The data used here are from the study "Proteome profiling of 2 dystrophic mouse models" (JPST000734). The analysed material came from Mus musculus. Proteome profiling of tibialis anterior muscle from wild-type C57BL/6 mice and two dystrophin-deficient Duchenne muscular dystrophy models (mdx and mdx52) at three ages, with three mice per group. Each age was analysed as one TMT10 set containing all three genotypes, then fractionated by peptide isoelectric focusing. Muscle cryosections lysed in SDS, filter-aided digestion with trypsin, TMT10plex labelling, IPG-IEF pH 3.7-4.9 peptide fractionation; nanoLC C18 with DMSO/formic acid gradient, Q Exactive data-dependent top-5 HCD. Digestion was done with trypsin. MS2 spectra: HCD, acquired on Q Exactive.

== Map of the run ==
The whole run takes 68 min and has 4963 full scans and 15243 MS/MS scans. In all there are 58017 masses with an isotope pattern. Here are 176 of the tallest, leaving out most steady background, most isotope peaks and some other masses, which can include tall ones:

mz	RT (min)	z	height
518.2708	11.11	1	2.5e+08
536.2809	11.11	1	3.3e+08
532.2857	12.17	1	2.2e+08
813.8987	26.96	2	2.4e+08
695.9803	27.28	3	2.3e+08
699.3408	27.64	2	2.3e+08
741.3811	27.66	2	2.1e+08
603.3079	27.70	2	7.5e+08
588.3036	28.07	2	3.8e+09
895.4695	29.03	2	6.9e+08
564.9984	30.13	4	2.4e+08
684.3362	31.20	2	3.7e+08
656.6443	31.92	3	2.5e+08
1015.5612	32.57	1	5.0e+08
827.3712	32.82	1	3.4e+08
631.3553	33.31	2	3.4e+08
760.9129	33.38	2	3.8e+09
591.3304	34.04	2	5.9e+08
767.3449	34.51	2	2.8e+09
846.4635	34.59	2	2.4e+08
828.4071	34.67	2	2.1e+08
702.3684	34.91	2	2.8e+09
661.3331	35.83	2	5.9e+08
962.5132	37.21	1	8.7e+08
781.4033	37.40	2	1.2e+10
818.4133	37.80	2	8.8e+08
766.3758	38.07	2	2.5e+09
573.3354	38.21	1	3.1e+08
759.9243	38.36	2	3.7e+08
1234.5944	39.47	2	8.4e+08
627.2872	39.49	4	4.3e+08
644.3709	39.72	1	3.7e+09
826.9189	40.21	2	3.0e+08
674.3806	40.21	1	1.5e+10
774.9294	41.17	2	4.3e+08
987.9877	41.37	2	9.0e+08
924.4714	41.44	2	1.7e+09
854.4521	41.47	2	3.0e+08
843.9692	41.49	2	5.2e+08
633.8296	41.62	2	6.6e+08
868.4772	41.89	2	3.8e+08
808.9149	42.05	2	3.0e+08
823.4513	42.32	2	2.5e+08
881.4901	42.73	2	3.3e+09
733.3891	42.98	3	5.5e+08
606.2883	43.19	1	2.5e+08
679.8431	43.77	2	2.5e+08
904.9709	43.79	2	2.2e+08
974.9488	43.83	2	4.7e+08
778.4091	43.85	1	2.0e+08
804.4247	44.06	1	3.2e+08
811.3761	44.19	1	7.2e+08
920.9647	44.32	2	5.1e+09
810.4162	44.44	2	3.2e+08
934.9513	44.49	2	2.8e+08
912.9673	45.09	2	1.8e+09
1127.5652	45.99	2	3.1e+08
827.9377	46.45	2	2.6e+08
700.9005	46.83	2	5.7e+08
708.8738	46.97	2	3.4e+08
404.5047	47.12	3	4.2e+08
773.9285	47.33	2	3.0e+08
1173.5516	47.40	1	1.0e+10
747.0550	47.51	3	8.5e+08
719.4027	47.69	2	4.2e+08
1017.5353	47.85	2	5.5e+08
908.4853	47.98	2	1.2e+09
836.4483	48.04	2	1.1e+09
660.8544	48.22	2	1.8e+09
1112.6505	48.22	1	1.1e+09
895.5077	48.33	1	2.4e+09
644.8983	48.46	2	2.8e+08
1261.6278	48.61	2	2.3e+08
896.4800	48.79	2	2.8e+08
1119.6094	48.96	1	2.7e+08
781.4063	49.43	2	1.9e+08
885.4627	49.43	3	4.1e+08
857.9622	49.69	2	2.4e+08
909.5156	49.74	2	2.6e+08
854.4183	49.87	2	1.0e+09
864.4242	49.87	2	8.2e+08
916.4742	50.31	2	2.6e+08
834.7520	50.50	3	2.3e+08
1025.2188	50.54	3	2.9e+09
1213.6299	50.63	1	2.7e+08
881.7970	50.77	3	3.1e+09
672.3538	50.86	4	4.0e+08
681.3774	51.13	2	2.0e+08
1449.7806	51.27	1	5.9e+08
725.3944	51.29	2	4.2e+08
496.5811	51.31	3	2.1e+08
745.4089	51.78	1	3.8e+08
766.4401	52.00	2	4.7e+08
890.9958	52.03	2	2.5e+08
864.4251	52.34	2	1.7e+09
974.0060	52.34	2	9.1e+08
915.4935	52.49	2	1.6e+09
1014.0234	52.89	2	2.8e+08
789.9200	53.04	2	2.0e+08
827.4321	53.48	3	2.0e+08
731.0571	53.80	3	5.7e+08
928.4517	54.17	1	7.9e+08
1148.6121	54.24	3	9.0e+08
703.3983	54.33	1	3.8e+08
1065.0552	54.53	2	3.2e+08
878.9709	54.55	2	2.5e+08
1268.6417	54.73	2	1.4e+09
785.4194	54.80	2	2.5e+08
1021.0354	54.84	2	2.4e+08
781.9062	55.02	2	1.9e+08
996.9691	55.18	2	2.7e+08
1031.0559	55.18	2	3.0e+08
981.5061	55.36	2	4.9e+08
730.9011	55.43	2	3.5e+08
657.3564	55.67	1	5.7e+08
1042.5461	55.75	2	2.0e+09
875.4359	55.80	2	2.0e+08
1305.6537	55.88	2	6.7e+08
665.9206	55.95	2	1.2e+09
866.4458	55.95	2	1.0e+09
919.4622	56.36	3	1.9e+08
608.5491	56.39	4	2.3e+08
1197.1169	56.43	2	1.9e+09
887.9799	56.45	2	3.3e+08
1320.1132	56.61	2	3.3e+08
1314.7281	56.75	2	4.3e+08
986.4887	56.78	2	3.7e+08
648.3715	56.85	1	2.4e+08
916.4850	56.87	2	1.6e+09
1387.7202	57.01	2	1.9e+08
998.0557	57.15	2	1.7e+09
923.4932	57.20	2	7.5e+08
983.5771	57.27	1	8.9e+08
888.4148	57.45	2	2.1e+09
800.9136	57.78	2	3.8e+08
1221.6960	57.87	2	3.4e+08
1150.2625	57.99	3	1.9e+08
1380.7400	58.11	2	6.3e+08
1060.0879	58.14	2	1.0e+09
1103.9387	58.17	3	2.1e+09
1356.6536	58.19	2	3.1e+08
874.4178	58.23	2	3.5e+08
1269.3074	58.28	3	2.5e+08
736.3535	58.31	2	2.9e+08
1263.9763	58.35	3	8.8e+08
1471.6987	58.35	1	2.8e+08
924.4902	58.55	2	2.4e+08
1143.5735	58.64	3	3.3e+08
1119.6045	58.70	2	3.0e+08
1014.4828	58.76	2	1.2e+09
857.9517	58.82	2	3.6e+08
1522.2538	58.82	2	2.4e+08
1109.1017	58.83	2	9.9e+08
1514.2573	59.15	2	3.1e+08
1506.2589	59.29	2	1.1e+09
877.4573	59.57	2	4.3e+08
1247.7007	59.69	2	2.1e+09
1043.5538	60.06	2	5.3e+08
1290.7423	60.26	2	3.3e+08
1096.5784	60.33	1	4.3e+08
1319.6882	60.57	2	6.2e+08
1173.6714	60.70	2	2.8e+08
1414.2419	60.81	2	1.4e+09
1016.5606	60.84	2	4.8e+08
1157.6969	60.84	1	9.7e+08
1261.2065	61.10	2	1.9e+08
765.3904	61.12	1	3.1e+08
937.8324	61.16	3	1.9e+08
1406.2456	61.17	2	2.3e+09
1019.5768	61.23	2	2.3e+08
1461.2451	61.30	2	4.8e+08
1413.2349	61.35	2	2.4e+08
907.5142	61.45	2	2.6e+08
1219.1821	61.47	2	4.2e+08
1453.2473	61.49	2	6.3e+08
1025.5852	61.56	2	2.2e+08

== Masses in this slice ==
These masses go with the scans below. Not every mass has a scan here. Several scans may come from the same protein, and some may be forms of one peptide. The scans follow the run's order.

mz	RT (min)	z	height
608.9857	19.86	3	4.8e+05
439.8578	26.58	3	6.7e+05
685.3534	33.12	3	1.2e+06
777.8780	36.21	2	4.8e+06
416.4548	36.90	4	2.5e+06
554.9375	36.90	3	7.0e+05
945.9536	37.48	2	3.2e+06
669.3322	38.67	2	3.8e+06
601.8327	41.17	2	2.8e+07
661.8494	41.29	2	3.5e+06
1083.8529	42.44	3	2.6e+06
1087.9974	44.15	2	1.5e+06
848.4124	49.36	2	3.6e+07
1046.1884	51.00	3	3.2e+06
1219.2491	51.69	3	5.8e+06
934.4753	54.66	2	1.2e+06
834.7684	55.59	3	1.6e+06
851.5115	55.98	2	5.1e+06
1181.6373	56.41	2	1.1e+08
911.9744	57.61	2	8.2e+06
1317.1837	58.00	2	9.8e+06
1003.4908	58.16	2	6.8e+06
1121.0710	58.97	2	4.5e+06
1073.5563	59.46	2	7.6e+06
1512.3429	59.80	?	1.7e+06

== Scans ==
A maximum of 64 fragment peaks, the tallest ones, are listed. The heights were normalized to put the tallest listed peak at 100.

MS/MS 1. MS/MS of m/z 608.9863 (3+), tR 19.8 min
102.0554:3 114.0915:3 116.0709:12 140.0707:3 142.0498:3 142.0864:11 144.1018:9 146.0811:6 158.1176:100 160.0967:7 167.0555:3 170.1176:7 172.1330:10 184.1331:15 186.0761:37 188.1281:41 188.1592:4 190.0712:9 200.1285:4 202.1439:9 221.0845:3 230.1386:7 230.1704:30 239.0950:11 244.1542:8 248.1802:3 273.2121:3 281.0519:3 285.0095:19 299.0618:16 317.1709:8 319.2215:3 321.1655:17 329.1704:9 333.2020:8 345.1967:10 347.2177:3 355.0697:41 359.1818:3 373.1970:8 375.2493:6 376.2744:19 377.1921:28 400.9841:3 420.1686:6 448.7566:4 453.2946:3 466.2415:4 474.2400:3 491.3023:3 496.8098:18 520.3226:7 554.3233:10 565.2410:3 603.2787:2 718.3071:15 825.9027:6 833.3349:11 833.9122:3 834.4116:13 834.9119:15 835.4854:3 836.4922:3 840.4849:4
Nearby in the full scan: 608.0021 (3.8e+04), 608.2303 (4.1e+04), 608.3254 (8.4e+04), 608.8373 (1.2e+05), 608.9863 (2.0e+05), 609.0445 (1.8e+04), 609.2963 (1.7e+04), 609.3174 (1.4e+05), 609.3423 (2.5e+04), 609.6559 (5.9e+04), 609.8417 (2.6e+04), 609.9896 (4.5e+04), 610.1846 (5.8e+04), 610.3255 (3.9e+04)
Peak annotations: y1 (376.2744); y2 (491.3023); y4 2+ (453.2946); y5 2+ (496.8098); y6 2+ (554.3233); b1 (345.1967); b2 (474.2400); b3 (603.2787); b4 (718.3071); b5 (833.3349); immonium E (102.0554); cleaved tag (230.1704)
Match: [+229.1629]-DEEDDSGK[+229.1629]DK[+229.1629]
Match probability: 90%
From: Heat shock protein HSP 90-beta (Hsp90ab1, P11499)

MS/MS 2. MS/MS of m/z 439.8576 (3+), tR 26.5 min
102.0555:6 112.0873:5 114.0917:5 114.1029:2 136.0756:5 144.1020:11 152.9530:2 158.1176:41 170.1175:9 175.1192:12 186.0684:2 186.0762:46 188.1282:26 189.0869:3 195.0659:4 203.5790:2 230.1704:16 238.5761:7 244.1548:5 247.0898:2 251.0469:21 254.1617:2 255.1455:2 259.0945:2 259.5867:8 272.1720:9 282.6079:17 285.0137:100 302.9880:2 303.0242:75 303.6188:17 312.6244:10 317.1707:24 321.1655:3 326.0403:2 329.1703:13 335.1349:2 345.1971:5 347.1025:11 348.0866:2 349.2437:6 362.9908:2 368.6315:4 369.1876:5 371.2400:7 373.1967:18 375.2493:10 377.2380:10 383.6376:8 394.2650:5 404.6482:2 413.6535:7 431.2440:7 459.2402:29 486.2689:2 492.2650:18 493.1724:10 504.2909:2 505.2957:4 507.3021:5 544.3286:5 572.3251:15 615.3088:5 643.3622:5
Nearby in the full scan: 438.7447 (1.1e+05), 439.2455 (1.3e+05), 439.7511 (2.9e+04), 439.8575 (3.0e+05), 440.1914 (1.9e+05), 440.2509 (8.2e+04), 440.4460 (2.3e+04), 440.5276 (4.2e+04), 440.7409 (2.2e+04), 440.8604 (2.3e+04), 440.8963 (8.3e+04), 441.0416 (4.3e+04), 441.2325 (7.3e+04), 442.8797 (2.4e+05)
Peak annotations: y1 (175.1192); y2 (272.1720); y5 2+ (312.6244); y7 2+ (413.6535); b1 (377.2380); b2 (492.2650); y2-H2O (254.1617); y2-NH3 (255.1455); y3-NH3 (369.1876); y5-H2O 2+ (303.6188); y7-H2O 2+ (404.6482); a1 (349.2437); immonium R-NH3 (112.0873); cleaved tag (230.1704)
Match: [+229.1629]-FDSDAENPR and a calcium ion in place of two protons (+37.947 Da), position not fixed by the fragments
Match probability: 40%
From: H-2 class I histocompatibility antigen, D-B alpha chain (H2-D1, P01899) (or a close relative), if the peptide is right

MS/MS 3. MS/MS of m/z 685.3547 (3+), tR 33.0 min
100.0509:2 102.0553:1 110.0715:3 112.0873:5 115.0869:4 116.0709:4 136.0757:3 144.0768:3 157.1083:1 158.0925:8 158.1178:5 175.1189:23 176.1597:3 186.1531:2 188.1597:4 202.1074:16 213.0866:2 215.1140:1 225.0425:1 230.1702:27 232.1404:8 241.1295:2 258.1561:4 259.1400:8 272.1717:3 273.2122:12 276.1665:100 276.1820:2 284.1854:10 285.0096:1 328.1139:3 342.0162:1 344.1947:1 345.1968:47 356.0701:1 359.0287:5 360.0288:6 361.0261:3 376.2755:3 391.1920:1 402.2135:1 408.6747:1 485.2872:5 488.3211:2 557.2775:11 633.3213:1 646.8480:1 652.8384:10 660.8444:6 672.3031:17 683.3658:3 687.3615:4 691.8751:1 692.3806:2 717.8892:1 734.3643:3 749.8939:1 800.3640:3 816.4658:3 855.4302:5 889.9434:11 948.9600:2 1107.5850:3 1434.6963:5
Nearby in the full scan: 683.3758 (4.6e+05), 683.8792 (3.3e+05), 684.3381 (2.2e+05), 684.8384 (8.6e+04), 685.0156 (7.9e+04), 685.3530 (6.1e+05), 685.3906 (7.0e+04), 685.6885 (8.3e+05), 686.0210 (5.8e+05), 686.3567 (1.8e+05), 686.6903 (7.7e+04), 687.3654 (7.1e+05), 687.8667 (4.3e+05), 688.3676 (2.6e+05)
Peak annotations: y1 (175.1189); y2 (276.1665); y3 (391.1920); y6 (734.3643); y9 2+ (691.8751); y12 2+ (855.4302); b1 (345.1968); b3 (557.2775); b4 (672.3031); b5 (800.3640); b7 2+ (660.8444); b11 2+ (889.9434); y1-H2O (157.1083); y1-NH3 (158.0925); y2-H2O (258.1561); y2-NH3 (259.1400); y9-NH3 2+ (683.3658); int PD (213.0866); int PDD (328.1139); immonium E (102.0553); immonium R-NH3 (112.0873); immonium Y (136.0757); cleaved tag (230.1702)
Match: [+229.1629]-DPDDQYK[+229.1629]LTEDTR
Match probability: 99%
From: U6 snRNA-associated Sm-like protein LSm7 (Lsm7, Q9CQQ8)

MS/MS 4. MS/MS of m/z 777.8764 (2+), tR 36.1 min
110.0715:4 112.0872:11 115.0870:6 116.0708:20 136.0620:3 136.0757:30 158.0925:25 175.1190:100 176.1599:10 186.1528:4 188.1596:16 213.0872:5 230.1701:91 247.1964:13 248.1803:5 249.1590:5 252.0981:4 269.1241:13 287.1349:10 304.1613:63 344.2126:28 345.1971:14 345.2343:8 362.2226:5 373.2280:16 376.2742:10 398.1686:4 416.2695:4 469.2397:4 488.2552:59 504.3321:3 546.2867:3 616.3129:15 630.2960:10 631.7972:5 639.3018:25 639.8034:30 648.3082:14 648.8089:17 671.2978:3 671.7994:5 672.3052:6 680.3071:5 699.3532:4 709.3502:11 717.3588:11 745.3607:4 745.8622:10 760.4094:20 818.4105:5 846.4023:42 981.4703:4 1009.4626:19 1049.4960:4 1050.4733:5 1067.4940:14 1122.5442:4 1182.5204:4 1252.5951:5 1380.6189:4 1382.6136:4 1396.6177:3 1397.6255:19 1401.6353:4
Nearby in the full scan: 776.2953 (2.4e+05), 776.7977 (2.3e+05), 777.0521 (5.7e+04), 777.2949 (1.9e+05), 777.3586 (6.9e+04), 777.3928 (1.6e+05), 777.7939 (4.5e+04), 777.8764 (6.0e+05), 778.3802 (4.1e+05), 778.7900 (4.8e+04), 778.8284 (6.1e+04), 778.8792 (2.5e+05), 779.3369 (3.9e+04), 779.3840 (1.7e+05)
Peak annotations: y1 (175.1190); y2 (304.1613); y4 (546.2867); y5 (709.3502); y8 (1067.4940); y9 (1182.5204); b1 (373.2280); b2 (488.2552); b3 (616.3129); b4 (717.3588); b5 (846.4023); b6 (1009.4626); b7 (1122.5442); b9 (1380.6189); y1-NH3 (158.0925); y2-NH3 (287.1349); y8-H2O (1049.4960); y8-NH3 (1050.4733); b4-H2O (699.3532); a1 (345.2343); a5 (818.4105); a6 (981.4703); immonium R-NH3 (112.0872); immonium Y (136.0757); cleaved tag (230.1701)
Match: [+229.1629]-E[+14.0157]DQTEYLEER
Match probability: 90%
From: Heat shock protein HSP 90-beta (Hsp90ab1, P11499) (or a close relative)

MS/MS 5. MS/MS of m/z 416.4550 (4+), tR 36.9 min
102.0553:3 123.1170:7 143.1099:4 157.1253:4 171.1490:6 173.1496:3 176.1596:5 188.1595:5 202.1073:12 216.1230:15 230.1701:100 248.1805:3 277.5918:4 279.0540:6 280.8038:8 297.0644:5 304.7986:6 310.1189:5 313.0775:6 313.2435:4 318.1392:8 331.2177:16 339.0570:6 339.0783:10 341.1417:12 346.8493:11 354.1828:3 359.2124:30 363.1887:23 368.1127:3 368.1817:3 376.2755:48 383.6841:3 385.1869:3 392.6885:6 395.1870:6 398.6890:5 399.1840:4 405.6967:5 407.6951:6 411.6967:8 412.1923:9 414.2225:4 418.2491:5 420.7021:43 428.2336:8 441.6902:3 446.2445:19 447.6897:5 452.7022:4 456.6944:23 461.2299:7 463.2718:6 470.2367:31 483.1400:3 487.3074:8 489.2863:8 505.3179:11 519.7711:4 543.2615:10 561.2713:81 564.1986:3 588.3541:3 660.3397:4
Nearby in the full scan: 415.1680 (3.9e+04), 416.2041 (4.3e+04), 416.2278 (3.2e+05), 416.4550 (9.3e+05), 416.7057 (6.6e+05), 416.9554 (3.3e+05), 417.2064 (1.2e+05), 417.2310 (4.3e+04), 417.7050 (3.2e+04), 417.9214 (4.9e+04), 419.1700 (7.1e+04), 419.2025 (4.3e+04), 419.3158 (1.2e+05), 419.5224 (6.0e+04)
Peak annotations: y1 (376.2755); y2 (543.2615); y4 2+ (395.1870); y5 2+ (452.7022); b1 (359.2124); b2 (446.2445); b3 (561.2713); b4 (660.3397); y4-CH4SO 2+ (363.1887); y5-CH4SO 2+ (420.7021); b2-H2O (428.2336); a1 (331.2177); a2 (418.2491); immonium E (102.0553); cleaved tag (230.1701)
Match: [+229.1629]-ESDVVDVM[+15.9949]EK[+229.1629] and a calcium ion in place of two protons (+37.947 Da), position not fixed by the fragments
Match probability: 90%
From: Sorbin and SH3 domain-containing protein 2 (Sorbs2, Q3UTJ2)

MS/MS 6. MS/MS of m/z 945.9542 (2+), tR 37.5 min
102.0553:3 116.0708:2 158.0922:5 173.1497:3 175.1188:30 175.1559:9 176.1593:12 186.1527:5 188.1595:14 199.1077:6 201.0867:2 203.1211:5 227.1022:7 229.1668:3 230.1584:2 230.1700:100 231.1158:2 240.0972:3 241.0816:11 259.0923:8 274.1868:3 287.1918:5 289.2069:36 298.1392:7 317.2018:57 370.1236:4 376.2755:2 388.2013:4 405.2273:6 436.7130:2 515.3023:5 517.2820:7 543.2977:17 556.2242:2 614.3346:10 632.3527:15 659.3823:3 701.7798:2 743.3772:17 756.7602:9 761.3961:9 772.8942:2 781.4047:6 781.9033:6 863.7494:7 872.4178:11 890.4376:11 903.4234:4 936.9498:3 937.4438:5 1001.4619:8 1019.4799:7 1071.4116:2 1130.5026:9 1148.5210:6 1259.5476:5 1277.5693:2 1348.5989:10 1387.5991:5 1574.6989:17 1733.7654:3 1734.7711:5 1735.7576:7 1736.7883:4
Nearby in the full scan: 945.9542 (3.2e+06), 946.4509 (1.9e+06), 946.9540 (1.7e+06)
Peak annotations: y1 (175.1188); y2 (274.1868); y3 (405.2273); y5 (632.3527); y6 (761.3961); y7 (890.4376); y8 (1019.4799); y9 (1148.5210); y10 (1277.5693); y11 (1348.5989); y13 (1574.6989); b1 (317.2018); b3 (543.2977); b4 (614.3346); b5 (743.3772); b6 (872.4178); b7 (1001.4619); b8 (1130.5026); b9 (1259.5476); b10 (1387.5991); y1-NH3 (158.0922); y3-NH3 (388.2013); y7-H2O 2+ (436.7130); a1 (289.2069); a3 (515.3023); precursor-H2O 2+ (936.9498); precursor-NH3 2+ (937.4438); int PE-CO (199.1077); int EA (201.0867); int VM-CO (203.1211); int PE (227.1022); int VM (231.1158); int EE-H2O (241.0816); int EE (259.0923); int PEA (298.1392); int PEAEE (556.2242); immonium E (102.0553); cleaved tag (230.1700)
Match: [+229.1629]-SPEAEEEEEQVMVR
Match probability: 99%
From: Nestin (Nes, Q6P5H2)

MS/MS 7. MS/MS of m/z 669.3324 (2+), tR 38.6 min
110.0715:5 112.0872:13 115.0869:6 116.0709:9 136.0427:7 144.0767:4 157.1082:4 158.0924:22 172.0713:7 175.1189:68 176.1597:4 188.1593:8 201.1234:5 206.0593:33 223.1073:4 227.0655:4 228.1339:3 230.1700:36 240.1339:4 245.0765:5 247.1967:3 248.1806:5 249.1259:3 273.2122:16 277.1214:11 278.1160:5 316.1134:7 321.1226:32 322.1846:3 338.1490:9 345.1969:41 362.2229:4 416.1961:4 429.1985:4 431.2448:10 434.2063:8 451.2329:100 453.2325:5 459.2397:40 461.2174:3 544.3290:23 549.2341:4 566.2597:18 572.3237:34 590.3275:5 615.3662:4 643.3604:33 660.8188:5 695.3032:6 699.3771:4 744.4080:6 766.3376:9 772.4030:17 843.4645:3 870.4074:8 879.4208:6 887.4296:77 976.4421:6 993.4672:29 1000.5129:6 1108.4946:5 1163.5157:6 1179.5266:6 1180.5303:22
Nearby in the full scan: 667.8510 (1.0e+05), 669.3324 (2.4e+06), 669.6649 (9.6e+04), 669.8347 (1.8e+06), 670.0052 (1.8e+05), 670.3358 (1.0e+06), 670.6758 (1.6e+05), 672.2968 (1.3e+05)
Peak annotations: y1 (175.1189); y2 (338.1490); y3 (451.2329); y4 (566.2597); y5 (695.3032); y6 (766.3376); y7 (879.4208); y8 (993.4672); b1 (345.1969); b2 (459.2397); b3 (572.3237); b4 (643.3604); b5 (772.4030); b6 (887.4296); b7 (1000.5129); y1-H2O (157.1082); y1-NH3 (158.0924); y2-NH3 (321.1226); y3-NH3 (434.2063); y4-NH3 (549.2341); y8-NH3 (976.4421); b6-NH3 (870.4074); a2 (431.2448); a3 (544.3290); a4 (615.3662); a5 (744.4080); precursor-NH3 2+ (660.8188); int ED-H2O (227.0655); int NL (228.1339); int ED (245.0765); int IM[+31.9898]-CO (249.1259); int IM[+31.9898] (277.1214); int AED (316.1134); int LAED (429.1985); immonium R-NH3 (112.0872); cleaved tag (230.1700)
Match: [+229.1629]-DNLAEDIM[+31.9898]R
Match probability: 90%
From: Vimentin (Vim, P20152)

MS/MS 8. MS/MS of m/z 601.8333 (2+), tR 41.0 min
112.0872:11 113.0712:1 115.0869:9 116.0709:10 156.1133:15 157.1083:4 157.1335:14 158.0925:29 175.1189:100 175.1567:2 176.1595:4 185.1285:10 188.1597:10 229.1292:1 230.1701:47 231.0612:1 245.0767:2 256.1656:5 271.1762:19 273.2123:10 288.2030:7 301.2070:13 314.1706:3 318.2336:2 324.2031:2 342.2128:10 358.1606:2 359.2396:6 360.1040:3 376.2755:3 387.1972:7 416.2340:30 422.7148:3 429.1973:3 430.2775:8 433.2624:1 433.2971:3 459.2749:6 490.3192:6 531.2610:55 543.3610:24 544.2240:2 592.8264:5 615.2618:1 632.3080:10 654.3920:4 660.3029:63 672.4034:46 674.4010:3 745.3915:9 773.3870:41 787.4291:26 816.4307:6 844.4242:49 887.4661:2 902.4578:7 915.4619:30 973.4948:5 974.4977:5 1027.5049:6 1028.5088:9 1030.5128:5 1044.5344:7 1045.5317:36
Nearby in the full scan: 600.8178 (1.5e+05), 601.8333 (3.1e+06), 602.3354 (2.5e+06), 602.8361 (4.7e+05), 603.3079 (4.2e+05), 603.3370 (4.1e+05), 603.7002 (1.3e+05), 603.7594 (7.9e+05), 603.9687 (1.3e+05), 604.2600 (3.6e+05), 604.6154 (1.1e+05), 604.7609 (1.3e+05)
Peak annotations: y1 (175.1189); y2 (288.2030); y3 (359.2396); y4 (430.2775); y5 (543.3610); y6 (672.4034); y7 (787.4291); y8 (902.4578); b1 (301.2070); b2 (416.2340); b3 (531.2610); b4 (660.3029); b5 (773.3870); b6 (844.4242); b7 (915.4619); y1-H2O (157.1083); y1-NH3 (158.0925); y2-NH3 (271.1762); y3-NH3 (342.2128); y6-H2O (654.3920); a1 (273.2123); a4 (632.3080); a5 (745.3915); a6 (816.4307); a7 (887.4661); precursor-H2O 2+ (592.8264); int LA-CO (157.1335); int LA (185.1285); int DD (231.0612); int DE (245.0767); int LAA (256.1656); int ELA (314.1706); int DEL (358.1606); int DDE (360.1040); int DELA (429.1973); immonium R-NH3 (112.0872); cleaved tag (230.1701)
Match: [+229.1629]-ADDELAALR
Match probability: 99%
From: Nestin (Nes, Q6P5H2)

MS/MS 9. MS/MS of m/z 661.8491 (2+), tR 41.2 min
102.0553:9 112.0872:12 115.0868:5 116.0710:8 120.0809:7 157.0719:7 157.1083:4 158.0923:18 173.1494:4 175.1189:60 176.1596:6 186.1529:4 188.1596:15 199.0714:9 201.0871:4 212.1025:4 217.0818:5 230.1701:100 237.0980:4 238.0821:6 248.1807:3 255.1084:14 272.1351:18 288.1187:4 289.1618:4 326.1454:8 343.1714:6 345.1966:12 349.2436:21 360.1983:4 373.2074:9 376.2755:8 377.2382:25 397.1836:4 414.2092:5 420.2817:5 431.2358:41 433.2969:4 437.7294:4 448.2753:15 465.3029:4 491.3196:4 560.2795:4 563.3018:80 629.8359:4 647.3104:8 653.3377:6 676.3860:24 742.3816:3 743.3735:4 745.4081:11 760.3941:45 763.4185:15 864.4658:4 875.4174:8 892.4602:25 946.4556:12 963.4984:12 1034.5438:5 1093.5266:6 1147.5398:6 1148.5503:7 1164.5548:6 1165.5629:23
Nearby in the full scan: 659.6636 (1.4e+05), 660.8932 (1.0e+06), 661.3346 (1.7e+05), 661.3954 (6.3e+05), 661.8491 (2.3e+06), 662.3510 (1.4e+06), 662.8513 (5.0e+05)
Peak annotations: y1 (175.1189); y2 (289.1618); y3 (360.1983); y4 (431.2358); y5 (560.2795); y6 (647.3104); y7 (760.3941); y8 (875.4174); y9 (946.4556); b1 (377.2382); b2 (448.2753); b3 (563.3018); b4 (676.3860); b5 (763.4185); b6 (892.4602); b7 (963.4984); b8 (1034.5438); y1-H2O (157.1083); y1-NH3 (158.0923); y2-NH3 (272.1351); y3-NH3 (343.1714); y4-NH3 (414.2092); y7-H2O (742.3816); y7-NH3 (743.3735); b5-H2O (745.4081); a1 (349.2436); a2 (420.2817); a6 (864.4658); precursor-NH3 2+ (653.3377); int SE-H2O (199.0714); int EA (201.0871); int SE (217.0818); int SEA (288.1187); immonium E (102.0553); immonium R-NH3 (112.0872); immonium F (120.0809); cleaved tag (230.1701)
Match: [+229.1629]-FADLSEAANR
Match probability: 99%
From: Vimentin (Vim, P20152)

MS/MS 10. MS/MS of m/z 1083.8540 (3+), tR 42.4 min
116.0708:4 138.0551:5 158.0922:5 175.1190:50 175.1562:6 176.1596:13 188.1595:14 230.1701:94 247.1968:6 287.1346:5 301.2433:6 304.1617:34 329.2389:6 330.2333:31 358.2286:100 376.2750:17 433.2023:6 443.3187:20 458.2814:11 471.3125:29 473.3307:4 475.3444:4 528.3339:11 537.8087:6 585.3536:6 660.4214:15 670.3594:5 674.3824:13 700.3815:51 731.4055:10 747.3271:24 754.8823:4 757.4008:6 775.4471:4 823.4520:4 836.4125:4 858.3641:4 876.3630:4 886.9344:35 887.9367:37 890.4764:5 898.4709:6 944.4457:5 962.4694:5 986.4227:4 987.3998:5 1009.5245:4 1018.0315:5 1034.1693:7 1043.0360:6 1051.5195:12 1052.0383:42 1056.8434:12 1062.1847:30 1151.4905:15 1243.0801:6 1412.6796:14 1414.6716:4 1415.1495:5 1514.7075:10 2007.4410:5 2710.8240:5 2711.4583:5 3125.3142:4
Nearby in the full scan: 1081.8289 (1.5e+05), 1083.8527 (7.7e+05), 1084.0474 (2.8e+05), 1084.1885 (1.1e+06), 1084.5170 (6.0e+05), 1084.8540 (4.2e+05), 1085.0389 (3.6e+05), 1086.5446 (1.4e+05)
Peak annotations: y1 (175.1190); y2 (304.1617); y3 (433.2023); y6 (747.3271); y7 (876.3630); y9 (1151.4905); y10 2+ (754.8823); y11 2+ (836.4125); y12 2+ (886.9344); y13 2+ (944.4457); y15 2+ (1051.5195); b1 (358.2286); b2 (471.3125); b3 (528.3339); b4 (585.3536); b5 (700.3815); b6 (757.4008); y1-NH3 (158.0922); y2-NH3 (287.1346); y7-H2O (858.3641); y8-H2O (986.4227); y8-NH3 (987.3998); b12-CH4SO (1412.6796); a1 (330.2333); a2 (443.3187); precursor-CH4SO 3+ (1062.1847); cleaved tag (230.1701)
Match: [+229.1629]-QIGGDGM[+15.9949]QDITDTYK[+229.1629]FQEGQEEER via the M+1 peak
Match probability: 99%
From: Coagulation factor XIII A chain (F13a1, Q8BH61)

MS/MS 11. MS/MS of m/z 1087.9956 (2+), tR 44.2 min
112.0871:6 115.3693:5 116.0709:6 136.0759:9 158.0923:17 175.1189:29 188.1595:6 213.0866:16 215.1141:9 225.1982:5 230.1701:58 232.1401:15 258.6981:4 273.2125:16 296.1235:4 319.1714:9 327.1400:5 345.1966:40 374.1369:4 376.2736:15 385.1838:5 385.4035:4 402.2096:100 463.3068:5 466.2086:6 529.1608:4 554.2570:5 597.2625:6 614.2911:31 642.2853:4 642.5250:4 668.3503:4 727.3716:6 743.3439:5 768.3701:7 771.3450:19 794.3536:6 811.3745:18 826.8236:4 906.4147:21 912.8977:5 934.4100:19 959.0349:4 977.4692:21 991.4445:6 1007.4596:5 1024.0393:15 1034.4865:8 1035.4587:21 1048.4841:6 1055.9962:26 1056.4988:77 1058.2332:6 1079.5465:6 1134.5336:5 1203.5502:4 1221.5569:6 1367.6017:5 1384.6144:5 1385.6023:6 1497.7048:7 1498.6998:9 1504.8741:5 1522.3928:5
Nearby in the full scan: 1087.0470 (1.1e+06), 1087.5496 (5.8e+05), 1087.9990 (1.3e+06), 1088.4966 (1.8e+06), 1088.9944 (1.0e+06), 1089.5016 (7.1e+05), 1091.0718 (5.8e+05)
Peak annotations: y1 (175.1189); y2 (232.1401); y3 (319.1714); y4 (466.2086); b1 (345.1966); b6 (771.3450); b7 (934.4100); b8 (1035.4587); b9 (1134.5336); b10 (1221.5569); b11 (1384.6144); b12 (1497.7048); y1-NH3 (158.0923); y2-NH3 (215.1141); y4-CH4SO (402.2096); y6-CH4SO (614.2911); y7-CH4SO (727.3716); y9-CH4SO (977.4692); b10-H2O (1203.5502); b11-NH3 (1367.6017); a7 (906.4147); a8 (1007.4596); precursor-CH4SO 2+ (1055.9962); immonium R-NH3 (112.0871); immonium Y (136.0759); cleaved tag (230.1701); b12 M+1 (1498.6998)
Match: [+229.1629]-DNGD[-18.0106]GTYTVSYLPDM[+15.9949]SGR
Match probability: 70%
Lower-ranked matches: [+229.1629]-DNGDGT[-18.0106]YTVSYLPDM[+15.9949]SGR [10%]
The fragments leave the site open.
From: Filamin-C (Flnc, Q8VHX6), if the peptide is right

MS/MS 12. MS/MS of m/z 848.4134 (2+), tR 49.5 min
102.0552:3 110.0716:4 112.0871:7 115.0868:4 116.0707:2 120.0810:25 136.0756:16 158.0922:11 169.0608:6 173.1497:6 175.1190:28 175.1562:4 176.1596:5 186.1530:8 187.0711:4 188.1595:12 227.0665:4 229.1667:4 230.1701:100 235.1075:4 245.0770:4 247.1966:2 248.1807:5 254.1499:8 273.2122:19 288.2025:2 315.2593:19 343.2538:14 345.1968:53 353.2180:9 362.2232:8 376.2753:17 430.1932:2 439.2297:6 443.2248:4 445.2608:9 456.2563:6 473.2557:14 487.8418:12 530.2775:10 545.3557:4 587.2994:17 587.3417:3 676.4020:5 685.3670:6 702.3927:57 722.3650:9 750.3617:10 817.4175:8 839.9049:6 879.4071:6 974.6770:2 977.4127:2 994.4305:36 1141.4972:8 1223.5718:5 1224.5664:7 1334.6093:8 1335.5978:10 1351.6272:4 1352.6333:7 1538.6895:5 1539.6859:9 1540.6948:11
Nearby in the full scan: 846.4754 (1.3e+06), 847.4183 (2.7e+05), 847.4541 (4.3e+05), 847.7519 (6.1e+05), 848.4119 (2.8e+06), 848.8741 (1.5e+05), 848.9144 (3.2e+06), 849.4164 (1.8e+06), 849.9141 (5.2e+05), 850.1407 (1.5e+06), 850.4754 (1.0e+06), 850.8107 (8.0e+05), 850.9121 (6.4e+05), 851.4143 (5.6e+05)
Peak annotations: y1 (175.1190); y2 (288.2025); y4 (456.2563); y6 (702.3927); y7 (817.4175); y11 (1223.5718); b1 (345.1968); b2 (473.2557); b3 (530.2775); b4 (587.2994); b5 (750.3617); b6 (879.4071); b7 (994.4305); b8 (1141.4972); y1-NH3 (158.0922); y4-NH3 (439.2297); y6-NH3 (685.3670); y12-NH3 (1334.6093); b7-NH3 (977.4127); a2 (445.2608); a5 (722.3650); precursor-NH3 2+ (839.9049); int E[-18.0106]G (169.0608); int ED-H2O (227.0665); int ED (245.0770); immonium E (102.0552); immonium R-NH3 (112.0871); immonium F (120.0810); immonium Y (136.0756); cleaved tag (230.1701); y11 M+1 (1224.5664)
Match: [+229.1629]-DQGGYEDFVE[-18.0106]GLR
Match probability: 85%
From: Myosin light chain 1/3, skeletal muscle isoform (Myl1, P05977)

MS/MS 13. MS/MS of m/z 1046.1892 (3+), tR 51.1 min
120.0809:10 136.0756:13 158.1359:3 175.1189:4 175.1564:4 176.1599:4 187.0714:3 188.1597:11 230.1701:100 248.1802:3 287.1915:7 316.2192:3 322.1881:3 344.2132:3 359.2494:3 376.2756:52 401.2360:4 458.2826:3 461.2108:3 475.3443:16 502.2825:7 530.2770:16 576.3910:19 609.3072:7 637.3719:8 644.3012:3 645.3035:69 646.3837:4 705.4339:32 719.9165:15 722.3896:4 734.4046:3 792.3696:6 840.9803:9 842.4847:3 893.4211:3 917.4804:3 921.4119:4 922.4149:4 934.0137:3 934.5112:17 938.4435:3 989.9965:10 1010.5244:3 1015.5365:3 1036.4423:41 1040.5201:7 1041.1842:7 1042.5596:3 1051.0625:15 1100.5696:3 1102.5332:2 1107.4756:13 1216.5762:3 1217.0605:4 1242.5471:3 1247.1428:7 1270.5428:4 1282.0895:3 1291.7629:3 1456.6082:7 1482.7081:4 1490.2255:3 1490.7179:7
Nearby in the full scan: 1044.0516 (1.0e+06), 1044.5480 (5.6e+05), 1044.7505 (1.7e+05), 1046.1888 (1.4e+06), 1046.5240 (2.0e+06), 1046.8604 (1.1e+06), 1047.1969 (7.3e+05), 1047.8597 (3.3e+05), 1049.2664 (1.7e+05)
Peak annotations: y1 (376.2756); y2 (475.3443); y3 (576.3910); y4 (705.4339); y6 (934.5112); y7 (1291.7629); y7 2+ (646.3837); y8 2+ (719.9165); y10 2+ (840.9803); y12 2+ (934.0137); y13 2+ (1015.5365); y14 2+ (1051.0625); b1 (287.1915); b2 (344.2132); b3 (401.2360); b4 (530.2770); b5 (645.3035); b6 (792.3696); b7 (921.4119); b8 (1036.4423); b9 (1107.4756); b10 (1270.5428); b12 (1456.6082); b18 2+ (1216.5762); y1-NH3 (359.2494); y6-NH3 (917.4804); y14-NH3 2+ (1042.5596); a2 (316.2192); a4 (502.2825); a7 (893.4211); a10 (1242.5471); precursor-NH3 3+ (1040.5201); int GE (187.0714); int FK[+229.1629]ND (734.4046); immonium F (120.0809); immonium Y (136.0756); cleaved tag (230.1701); b7 M+1 (922.4149)
Match: [+229.1629]-GGGEDFEDAYGELEFK[+229.1629]NDETVK[+229.1629]
Match probability: 99%
From: Sodium/calcium exchanger 3 (Slc8a3, S4R2P9)

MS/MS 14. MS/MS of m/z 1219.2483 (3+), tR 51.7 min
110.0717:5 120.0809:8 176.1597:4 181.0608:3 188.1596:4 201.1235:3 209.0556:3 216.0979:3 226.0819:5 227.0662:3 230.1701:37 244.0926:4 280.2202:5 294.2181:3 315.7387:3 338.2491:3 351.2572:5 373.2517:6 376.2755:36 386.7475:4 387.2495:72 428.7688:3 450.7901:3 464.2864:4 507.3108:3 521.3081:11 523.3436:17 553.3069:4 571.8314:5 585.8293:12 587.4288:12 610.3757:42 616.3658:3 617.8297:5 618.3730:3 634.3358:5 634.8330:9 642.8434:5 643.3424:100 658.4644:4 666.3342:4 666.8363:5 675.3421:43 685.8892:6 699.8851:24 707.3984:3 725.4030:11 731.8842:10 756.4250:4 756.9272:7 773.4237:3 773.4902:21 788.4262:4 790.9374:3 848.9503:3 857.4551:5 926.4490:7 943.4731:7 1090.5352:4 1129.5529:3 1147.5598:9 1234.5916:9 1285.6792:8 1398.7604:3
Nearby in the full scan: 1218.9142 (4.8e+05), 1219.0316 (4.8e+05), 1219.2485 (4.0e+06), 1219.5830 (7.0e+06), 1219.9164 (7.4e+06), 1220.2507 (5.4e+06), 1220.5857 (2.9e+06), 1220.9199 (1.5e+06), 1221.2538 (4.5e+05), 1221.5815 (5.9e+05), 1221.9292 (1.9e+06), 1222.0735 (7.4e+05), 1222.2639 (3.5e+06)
Peak annotations: y1 (376.2755); y2 (523.3436); y3 (610.3757); y4 (725.4030); y5 (943.4731); y6 (1090.5352); y7 (1147.5598); y8 (1234.5916); b1 (587.4288); b1 2+ (294.2181); b2 (658.4644); b3 (773.4902); b3 2+ (387.2495); b6 2+ (553.3069); b7 2+ (617.8297); b8 2+ (675.3421); b9 2+ (731.8842); b10 2+ (788.4262); y4-H2O (707.3984); y5-NH3 (926.4490); y7-H2O (1129.5529); b8-CH4SO (1285.6792); b8-H2O 2+ (666.3342); b9-CH4SO (1398.7604); int LS (201.1235); int TN (216.0979); int NE-H2O (226.0819); int NE (244.0926); immonium F (120.0809); cleaved tag (230.1701); b8-H2O 2+ M+1 (666.8363)
Match: [+229.1629]-K[+229.1629]ADM[+15.9949]ANEDLLSDGTNENESGFW[+31.9898]DSFK[+229.1629]
Match probability: 90%
From: UDP-glucose:glycoprotein glucosyltransferase 1 (Uggt1, Q6P5E4)

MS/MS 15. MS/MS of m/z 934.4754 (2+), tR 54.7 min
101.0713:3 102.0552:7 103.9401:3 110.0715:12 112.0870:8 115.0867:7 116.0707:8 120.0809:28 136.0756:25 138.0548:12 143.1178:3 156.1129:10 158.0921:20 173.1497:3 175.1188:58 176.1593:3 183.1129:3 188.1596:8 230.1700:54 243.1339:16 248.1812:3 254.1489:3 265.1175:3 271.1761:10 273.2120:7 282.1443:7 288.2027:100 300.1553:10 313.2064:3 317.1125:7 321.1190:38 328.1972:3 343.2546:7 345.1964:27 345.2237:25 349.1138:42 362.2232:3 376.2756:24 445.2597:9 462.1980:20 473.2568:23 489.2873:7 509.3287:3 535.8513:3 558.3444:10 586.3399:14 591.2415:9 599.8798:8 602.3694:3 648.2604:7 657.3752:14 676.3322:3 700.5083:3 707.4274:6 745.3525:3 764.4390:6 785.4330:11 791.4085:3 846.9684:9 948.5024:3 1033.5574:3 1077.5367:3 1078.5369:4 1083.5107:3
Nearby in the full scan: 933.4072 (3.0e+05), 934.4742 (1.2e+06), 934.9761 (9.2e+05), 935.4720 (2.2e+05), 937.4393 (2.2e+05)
Peak annotations: y1 (175.1188); y2 (288.2027); y7 (791.4085); y9 (1083.5107); b1 (345.1964); b2 (473.2568); b3 (586.3399); b4 (657.3752); b5 (785.4330); b6 (948.5024); b7 (1077.5367); y1-NH3 (158.0921); y2-NH3 (271.1761); a2 (445.2597); a3 (558.3444); immonium Q (101.0713); immonium E (102.0552); immonium R-NH3 (112.0870); immonium Y (136.0756); cleaved tag (230.1700); b7 M+1 (1078.5369)
Match: [+229.1629]-DQLAQYESGLMDLR
Match probability: 99%
From: Laminin subunit alpha-5 (Lama5, Q61001)

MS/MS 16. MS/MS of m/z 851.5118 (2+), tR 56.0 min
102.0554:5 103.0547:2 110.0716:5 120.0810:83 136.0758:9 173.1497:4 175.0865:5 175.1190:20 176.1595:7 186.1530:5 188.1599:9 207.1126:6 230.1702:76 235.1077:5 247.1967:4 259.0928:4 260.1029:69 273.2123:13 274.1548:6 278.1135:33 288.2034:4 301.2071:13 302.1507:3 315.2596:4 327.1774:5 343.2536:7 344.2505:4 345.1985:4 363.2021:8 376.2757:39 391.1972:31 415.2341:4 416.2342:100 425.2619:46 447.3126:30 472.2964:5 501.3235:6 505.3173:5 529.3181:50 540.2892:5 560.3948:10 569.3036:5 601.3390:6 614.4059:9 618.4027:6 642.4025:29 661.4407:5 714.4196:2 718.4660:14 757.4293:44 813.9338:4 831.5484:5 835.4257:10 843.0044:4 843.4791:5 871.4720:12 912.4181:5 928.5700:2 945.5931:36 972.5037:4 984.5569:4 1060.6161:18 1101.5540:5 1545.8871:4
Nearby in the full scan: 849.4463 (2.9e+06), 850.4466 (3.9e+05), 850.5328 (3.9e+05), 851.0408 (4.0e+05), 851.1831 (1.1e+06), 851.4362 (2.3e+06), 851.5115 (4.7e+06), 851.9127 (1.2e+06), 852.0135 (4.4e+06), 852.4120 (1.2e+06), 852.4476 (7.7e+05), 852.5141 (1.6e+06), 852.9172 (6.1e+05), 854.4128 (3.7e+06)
Peak annotations: y1 (376.2757); y2 (447.3126); y3 (560.3948); y4 (661.4407); y5 (718.4660); y6 (831.5484); y7 (945.5931); y8 (1060.6161); b1 (301.2071); b2 (416.2342); b3 (529.3181); b4 (642.4025); b5 (757.4293); b6 (871.4720); b7 (984.5569); y7-NH3 (928.5700); a1 (273.2123); a3 (501.3235); a4 (614.4059); a6 (843.4791); precursor-NH3 2+ (843.0044); cleaved tag (230.1702)
Match: [+229.1629]-ADLIN[+0.9840]NLGTIAK[+229.1629]
Match probability: 99%
From: Heat shock protein HSP 90-beta (Hsp90ab1, P11499) (or a close relative)

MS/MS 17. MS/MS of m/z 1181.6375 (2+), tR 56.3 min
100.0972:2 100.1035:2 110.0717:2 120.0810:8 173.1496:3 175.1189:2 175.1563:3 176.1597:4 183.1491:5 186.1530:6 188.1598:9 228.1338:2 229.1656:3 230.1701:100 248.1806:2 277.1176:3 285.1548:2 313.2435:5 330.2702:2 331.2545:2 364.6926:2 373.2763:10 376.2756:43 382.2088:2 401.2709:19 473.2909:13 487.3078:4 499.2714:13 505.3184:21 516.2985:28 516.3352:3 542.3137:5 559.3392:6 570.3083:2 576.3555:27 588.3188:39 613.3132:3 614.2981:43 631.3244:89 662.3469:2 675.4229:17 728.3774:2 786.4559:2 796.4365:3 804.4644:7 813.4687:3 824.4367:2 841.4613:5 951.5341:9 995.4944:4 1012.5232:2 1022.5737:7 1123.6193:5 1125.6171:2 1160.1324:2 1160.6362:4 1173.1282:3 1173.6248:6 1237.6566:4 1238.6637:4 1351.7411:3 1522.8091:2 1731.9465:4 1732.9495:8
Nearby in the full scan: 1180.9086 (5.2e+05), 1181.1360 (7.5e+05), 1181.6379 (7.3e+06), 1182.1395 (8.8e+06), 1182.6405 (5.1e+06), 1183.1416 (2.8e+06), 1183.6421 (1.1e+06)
Peak annotations: y1 (376.2756); y2 (505.3184); y3 (576.3555); y4 (675.4229); y5 (804.4644); y6 (951.5341); y7 (1022.5737); b2 (473.2909); b3 (588.3188); y2-H2O (487.3078); y5-H2O (786.4559); b3-H2O (570.3083); b10-NH3 2+ (662.3469); a1 (330.2702); precursor-NH3 2+ (1173.1282); immonium F (120.0810); cleaved tag (230.1701); precursor-NH3 2+ M+1 (1173.6248)
Match: [+229.1629]-KDDPVTNLNNAFEVAEK[+229.1629]
Match probability: 75%
Lower-ranked matches: K[+229.1629]DDPVTNLNNAFEVAEK[+229.1629] [25%]
The fragments leave the site open.
From: Alpha-actinin-4 (Actn4, P57780)

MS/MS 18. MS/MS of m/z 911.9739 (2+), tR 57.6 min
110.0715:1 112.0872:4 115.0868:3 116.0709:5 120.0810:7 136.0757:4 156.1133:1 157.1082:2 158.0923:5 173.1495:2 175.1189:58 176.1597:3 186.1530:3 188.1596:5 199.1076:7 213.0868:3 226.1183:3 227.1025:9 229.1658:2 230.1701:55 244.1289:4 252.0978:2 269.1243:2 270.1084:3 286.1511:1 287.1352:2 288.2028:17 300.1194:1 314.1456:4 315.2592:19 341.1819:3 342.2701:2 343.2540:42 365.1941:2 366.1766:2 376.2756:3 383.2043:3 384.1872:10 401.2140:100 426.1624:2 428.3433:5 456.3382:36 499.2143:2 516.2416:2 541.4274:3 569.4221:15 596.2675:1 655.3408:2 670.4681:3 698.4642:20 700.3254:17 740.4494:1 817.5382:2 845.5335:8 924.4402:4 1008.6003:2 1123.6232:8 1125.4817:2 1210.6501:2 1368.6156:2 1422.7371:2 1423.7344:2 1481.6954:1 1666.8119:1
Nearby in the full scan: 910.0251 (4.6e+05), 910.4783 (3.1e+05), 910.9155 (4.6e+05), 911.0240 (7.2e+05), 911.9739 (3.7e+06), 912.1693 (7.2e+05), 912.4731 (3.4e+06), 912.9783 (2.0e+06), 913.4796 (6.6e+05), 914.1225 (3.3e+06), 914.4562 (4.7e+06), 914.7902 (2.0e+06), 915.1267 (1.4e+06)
Peak annotations: y1 (175.1189); y3 (401.2140); y4 (516.2416); y6 (700.3254); y9 (1125.4817); b1 (343.2540); b2 (456.3382); b3 (569.4221); b4 (698.4642); b5 (845.5335); b6 (1008.6003); b7 (1123.6232); b8 (1210.6501); b10 (1422.7371); y1-H2O (157.1082); y1-NH3 (158.0923); y2-H2O (286.1511); y2-NH3 (287.1352); y3-H2O (383.2043); y3-NH3 (384.1872); y4-NH3 (499.2143); y5-NH3 (596.2675); a1 (315.2592); a2 (428.3433); a3 (541.4274); a4 (670.4681); a5 (817.5382); int PE-CO (199.1076); int PD (213.0868); int PE (227.1025); int DSP (300.1194); int FYD (426.1624); immonium R-NH3 (112.0872); immonium F (120.0810); immonium Y (136.0757); cleaved tag (230.1701); b10 M+1 (1423.7344)
Match: [+229.1629]-LLIEFYDSPDPER
Match probability: 99%
From: 1-acyl-sn-glycerol-3-phosphate acyltransferase epsilon (Agpat5, Q9D1E8)

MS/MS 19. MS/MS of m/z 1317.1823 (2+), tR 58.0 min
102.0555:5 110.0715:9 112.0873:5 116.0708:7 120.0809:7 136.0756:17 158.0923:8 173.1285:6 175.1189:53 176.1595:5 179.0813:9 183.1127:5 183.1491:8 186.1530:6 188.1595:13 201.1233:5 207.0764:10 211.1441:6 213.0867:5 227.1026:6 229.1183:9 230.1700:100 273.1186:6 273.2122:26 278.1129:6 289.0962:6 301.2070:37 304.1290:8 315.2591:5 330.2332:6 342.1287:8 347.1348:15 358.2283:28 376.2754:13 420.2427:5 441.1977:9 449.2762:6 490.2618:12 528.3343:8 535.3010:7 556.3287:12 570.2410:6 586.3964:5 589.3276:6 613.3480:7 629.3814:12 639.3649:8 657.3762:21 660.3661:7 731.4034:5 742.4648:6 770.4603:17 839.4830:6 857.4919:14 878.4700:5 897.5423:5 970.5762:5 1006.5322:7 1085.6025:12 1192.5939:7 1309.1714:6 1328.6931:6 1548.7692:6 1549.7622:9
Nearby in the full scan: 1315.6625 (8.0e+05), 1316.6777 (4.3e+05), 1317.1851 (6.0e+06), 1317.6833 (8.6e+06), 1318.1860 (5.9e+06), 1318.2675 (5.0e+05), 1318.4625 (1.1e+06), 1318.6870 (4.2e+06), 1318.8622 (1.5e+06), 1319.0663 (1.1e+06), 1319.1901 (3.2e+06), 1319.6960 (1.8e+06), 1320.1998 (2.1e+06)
Peak annotations: y1 (175.1189); y4 (490.2618); y5 (589.3276); y6 (660.3661); y7 (731.4034); y8 (878.4700); y9 (1006.5322); y11 (1192.5939); y14 (1548.7692); b1 (301.2070); b2 (358.2283); b4 (556.3287); b5 (657.3762); b6 (770.4603); b7 (857.4919); b8 (970.5762); b9 (1085.6025); b11 (1328.6931); y1-NH3 (158.0923); y2-NH3 (273.1186); b5-H2O (639.3649); b7-H2O (839.4830); a1 (273.2122); a2 (330.2332); a4 (528.3343); a5 (629.3814); a6 (742.4648); int LS-CO (173.1285); int LS-H2O (183.1127); int LS (201.1233); int ID (229.1183); immonium E (102.0555); immonium R-NH3 (112.0873); immonium F (120.0809); cleaved tag (230.1700); y14 M+1 (1549.7622)
Match: [+229.1629]-AGPTTLSIDENIGEQFAAVSIDR
Match probability: 99%
From: Laminin subunit alpha-5 (Lama5, Q61001)

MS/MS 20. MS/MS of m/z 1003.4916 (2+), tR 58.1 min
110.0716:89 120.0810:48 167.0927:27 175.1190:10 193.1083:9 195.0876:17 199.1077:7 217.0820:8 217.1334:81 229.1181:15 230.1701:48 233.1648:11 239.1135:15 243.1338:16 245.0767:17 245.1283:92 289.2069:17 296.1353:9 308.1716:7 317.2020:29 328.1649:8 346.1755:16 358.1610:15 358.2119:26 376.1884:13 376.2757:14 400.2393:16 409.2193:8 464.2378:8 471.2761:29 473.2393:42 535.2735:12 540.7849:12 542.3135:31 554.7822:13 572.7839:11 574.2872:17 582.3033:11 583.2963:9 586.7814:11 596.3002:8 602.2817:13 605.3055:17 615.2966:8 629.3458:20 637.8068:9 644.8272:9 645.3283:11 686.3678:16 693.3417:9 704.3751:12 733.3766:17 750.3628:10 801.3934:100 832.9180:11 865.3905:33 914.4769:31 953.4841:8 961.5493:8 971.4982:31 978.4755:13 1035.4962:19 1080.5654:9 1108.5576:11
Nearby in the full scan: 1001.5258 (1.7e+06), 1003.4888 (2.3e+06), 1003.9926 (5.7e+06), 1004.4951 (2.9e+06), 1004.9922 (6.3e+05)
Peak annotations: y6 (733.3766); b1 (317.2020); b2 (464.2378); b3 (535.2735); b5 (693.3417); b6 (750.3628); b7 (865.3905); b8 (978.4755); b9 (1035.4962); b10 2+ (586.7814); y2-H2O (243.1338); y3-H2O (358.1610); b2-CH4SO (400.2393); b3-CH4SO (471.2761); b4-CH4SO (542.3135); b5-CH4SO (629.3458); b6-CH4SO (686.3678); b7-CH4SO (801.3934); b8-CH4SO (914.4769); b9-CH4SO (971.4982); b10-CH4SO (1108.5576); a1 (289.2069); int GHT (296.1353); int LGH (308.1716); int TPF-H2O (328.1649); int TPF (346.1755); int PFL (358.2119); int FLD (376.1884); int LGHT (409.2193); int PFLD (473.2393); int PFLDE (602.2817); immonium H (110.0716); immonium F (120.0810); cleaved tag (230.1701)
Match: [+229.1629]-SM[+15.9949]AASGN[+0.9840]LGHTPFLDEL
Match probability: 99%
From: Cytochrome b-c1 complex subunit 2, mitochondrial (Uqcrc2, Q9DB77)

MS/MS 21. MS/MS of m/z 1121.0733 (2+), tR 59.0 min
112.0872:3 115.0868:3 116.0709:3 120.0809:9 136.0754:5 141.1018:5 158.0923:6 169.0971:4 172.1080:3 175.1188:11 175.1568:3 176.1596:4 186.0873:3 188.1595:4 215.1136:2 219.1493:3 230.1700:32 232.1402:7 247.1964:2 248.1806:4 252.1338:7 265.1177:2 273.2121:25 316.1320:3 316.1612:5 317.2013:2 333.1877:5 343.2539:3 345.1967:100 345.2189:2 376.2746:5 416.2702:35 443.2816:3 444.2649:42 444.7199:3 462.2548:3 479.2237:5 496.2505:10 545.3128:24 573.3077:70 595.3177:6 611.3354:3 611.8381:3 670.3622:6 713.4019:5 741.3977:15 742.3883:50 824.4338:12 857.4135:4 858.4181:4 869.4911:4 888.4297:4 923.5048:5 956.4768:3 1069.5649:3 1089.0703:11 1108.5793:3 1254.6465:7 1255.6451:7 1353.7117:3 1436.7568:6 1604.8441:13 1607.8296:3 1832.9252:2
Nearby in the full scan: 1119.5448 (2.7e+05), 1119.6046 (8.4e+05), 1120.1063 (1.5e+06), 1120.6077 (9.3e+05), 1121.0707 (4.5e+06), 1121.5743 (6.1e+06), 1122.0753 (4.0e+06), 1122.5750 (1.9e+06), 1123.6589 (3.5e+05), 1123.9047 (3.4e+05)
Peak annotations: y1 (175.1188); y2 (232.1402); y3 (333.1877); y4 (496.2505); y5 (595.3177); y6 (742.3883); y7 (857.4135); y8 (956.4768); y9 (1069.5649); y11 (1254.6465); y12 (1353.7117); b1 (345.1967); b2 (444.2649); b3 (573.3077); b4 (670.3622); b5 (741.3977); b6 (888.4297); y1-NH3 (158.0923); y2-NH3 (215.1136); y3-NH3 (316.1612); y4-NH3 (479.2237); y13-CH4SO (1436.7568); y15-CH4SO (1604.8441); b6-CH4SO (824.4338); b7-CH4SO (923.5048); b9-CH4SO (1108.5793); a1 (317.2013); a2 (416.2702); a3 (545.3128); a5 (713.4019); precursor-CH4SO 2+ (1089.0703); int PA-CO (141.1018); int PA (169.0971); int GQ (186.0873); int YT (265.1177); int PAM[+15.9949] (316.1320); immonium R-NH3 (112.0872); immonium F (120.0809); immonium Y (136.0754); cleaved tag (230.1700); y11 M+1 (1255.6451)
Match: [+229.1629]-DVEPAM[+15.9949]VGQLVDFVYTGR
Match probability: 99%
From: Kelch-like protein 30 (Klhl30, Q8C3F7)

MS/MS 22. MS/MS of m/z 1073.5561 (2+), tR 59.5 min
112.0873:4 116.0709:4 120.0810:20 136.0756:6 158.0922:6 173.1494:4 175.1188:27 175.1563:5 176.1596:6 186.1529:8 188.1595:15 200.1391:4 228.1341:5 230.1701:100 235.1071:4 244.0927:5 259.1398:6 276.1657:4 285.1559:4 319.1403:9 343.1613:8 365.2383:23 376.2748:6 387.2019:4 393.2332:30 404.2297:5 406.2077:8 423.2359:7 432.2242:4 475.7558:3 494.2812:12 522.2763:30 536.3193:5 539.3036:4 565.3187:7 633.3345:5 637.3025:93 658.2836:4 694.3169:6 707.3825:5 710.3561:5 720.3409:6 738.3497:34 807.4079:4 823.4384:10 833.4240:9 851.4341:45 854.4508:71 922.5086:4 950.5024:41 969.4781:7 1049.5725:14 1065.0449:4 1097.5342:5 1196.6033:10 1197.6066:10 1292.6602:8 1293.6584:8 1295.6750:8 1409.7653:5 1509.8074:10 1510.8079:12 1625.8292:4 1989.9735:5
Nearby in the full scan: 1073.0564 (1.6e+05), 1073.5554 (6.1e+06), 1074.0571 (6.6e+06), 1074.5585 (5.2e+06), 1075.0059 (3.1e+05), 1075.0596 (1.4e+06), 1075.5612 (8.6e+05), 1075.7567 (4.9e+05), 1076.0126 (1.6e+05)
Peak annotations: y1 (175.1188); y2 (276.1657); y3 (423.2359); y4 (536.3193); y6 (707.3825); y7 (854.4508); y8 (969.4781); y9 (1097.5342); y10 (1196.6033); y11 (1295.6750); y13 (1509.8074); b1 (393.2332); b2 (522.2763); b3 (637.3025); b4 (738.3497); b5 (851.4341); b6 (950.5024); b7 (1049.5725); b9 (1292.6602); y1-NH3 (158.0922); y2-NH3 (259.1398); y3-NH3 (406.2077); y5-NH3 (633.3345); b4-H2O (720.3409); b5-H2O (833.4240); a1 (365.2383); a2 (494.2812); a4 (710.3561); a5 (823.4384); a6 (922.5086); precursor-NH3 2+ (1065.0449); int VQ-CO (200.1391); int VQ (228.1341); int QD (244.0927); int GNI (285.1559); int FGN (319.1403); int VQD (343.1613); int FGNI (432.2242); immonium R-NH3 (112.0873); immonium F (120.0810); immonium Y (136.0756); cleaved tag (230.1701); y10 M+1 (1197.6066); b9 M+1 (1293.6584); y13 M+1 (1510.8079)
Match: [+229.1629]-YEDTLVVQDFGNIFTR
Match probability: 99%
From: Lysosomal protective protein (Ctsa, P16675)

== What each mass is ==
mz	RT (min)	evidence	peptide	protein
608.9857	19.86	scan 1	[+229.1629]-DEEDDSGK[+229.1629]DK[+229.1629]	Hsp90ab1
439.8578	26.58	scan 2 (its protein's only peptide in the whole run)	[+229.1629]-FDSDAENPR plus a calcium ion in place of two protons (+37.947 Da), site not determined (only a guess)	H2-D1 (or a close relative), if the peptide is right (rests on one peptide)
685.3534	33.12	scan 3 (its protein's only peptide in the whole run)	[+229.1629]-DPDDQYK[+229.1629]LTEDTR	Lsm7 (rests on one peptide)
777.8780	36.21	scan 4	[+229.1629]-E[+14.0157]DQTEYLEER	Hsp90ab1 (or a close relative)
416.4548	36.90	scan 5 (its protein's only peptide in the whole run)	[+229.1629]-ESDVVDVM[+15.9949]EK[+229.1629] plus a calcium ion in place of two protons (+37.947 Da), site not determined	Sorbs2 (rests on one peptide)
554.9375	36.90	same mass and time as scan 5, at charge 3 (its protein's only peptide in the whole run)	[+229.1629]-ESDVVDVM[+15.9949]EK[+229.1629] and a calcium ion in place of two protons (+37.947 Da), position not fixed by the fragments	Sorbs2 (rests on one peptide)
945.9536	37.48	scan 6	[+229.1629]-SPEAEEEEEQVMVR	Nes
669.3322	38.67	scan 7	[+229.1629]-DNLAEDIM[+31.9898]R	Vim
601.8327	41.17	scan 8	[+229.1629]-ADDELAALR	Nes
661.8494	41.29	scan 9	[+229.1629]-FADLSEAANR	Vim
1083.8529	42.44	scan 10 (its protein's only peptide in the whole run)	[+229.1629]-QIGGDGM[+15.9949]QDITDTYK[+229.1629]FQEGQEEER via the M+1 peak	F13a1 (rests on one peptide)
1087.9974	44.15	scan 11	[+229.1629]-DNGD[-18.0106]GTYTVSYLPDM[+15.9949]SGR (uncertain)	Flnc, if the peptide is right
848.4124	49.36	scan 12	[+229.1629]-DQGGYEDFVE[-18.0106]GLR	Myl1
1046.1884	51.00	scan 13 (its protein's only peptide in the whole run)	[+229.1629]-GGGEDFEDAYGELEFK[+229.1629]NDETVK[+229.1629]	Slc8a3 (rests on one peptide)
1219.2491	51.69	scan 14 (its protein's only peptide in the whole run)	[+229.1629]-K[+229.1629]ADM[+15.9949]ANEDLLSDGTNENESGFW[+31.9898]DSFK[+229.1629]	Uggt1 (rests on one peptide)
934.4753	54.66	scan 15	[+229.1629]-DQLAQYESGLMDLR	Lama5
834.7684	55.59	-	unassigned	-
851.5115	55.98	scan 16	[+229.1629]-ADLIN[+0.9840]NLGTIAK[+229.1629]	Hsp90ab1 (or a close relative)
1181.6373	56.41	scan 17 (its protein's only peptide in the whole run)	[+229.1629]-KDDPVTNLNNAFEVAEK[+229.1629] (site uncertain)	Actn4 (rests on one peptide)
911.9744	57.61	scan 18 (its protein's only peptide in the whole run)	[+229.1629]-LLIEFYDSPDPER	Agpat5 (rests on one peptide)
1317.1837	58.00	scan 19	[+229.1629]-AGPTTLSIDENIGEQFAAVSIDR	Lama5
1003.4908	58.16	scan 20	[+229.1629]-SM[+15.9949]AASGN[+0.9840]LGHTPFLDEL	Uqcrc2
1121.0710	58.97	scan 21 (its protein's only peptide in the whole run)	[+229.1629]-DVEPAM[+15.9949]VGQLVDFVYTGR	Klhl30 (rests on one peptide)
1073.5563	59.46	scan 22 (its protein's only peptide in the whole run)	[+229.1629]-YEDTLVVQDFGNIFTR	Ctsa (rests on one peptide)
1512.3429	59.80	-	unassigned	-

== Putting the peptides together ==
- Scans 1, 4 and 16: 3 peptides of Heat shock protein HSP 90-beta (Hsp90ab1, P11499). These scans cover residues 96-107, 187-196 and 256-265 of its 724 residues. 2 of the peptides could also come from a close relative.
- Scans 6 and 8: 2 peptides of Nestin (Nes, Q6P5H2). These scans cover residues 56-64 and 963-976 of its 1864 residues.
- Scans 7 and 9: 2 peptides of Vimentin (Vim, P20152). These scans cover residues 176-184 and 295-304 of its 466 residues.
- Scans 15 and 19: 2 peptides of Laminin subunit alpha-5 (Lama5, Q61001). These scans cover residues 2374-2387 and 2817-2839 of its 3718 residues.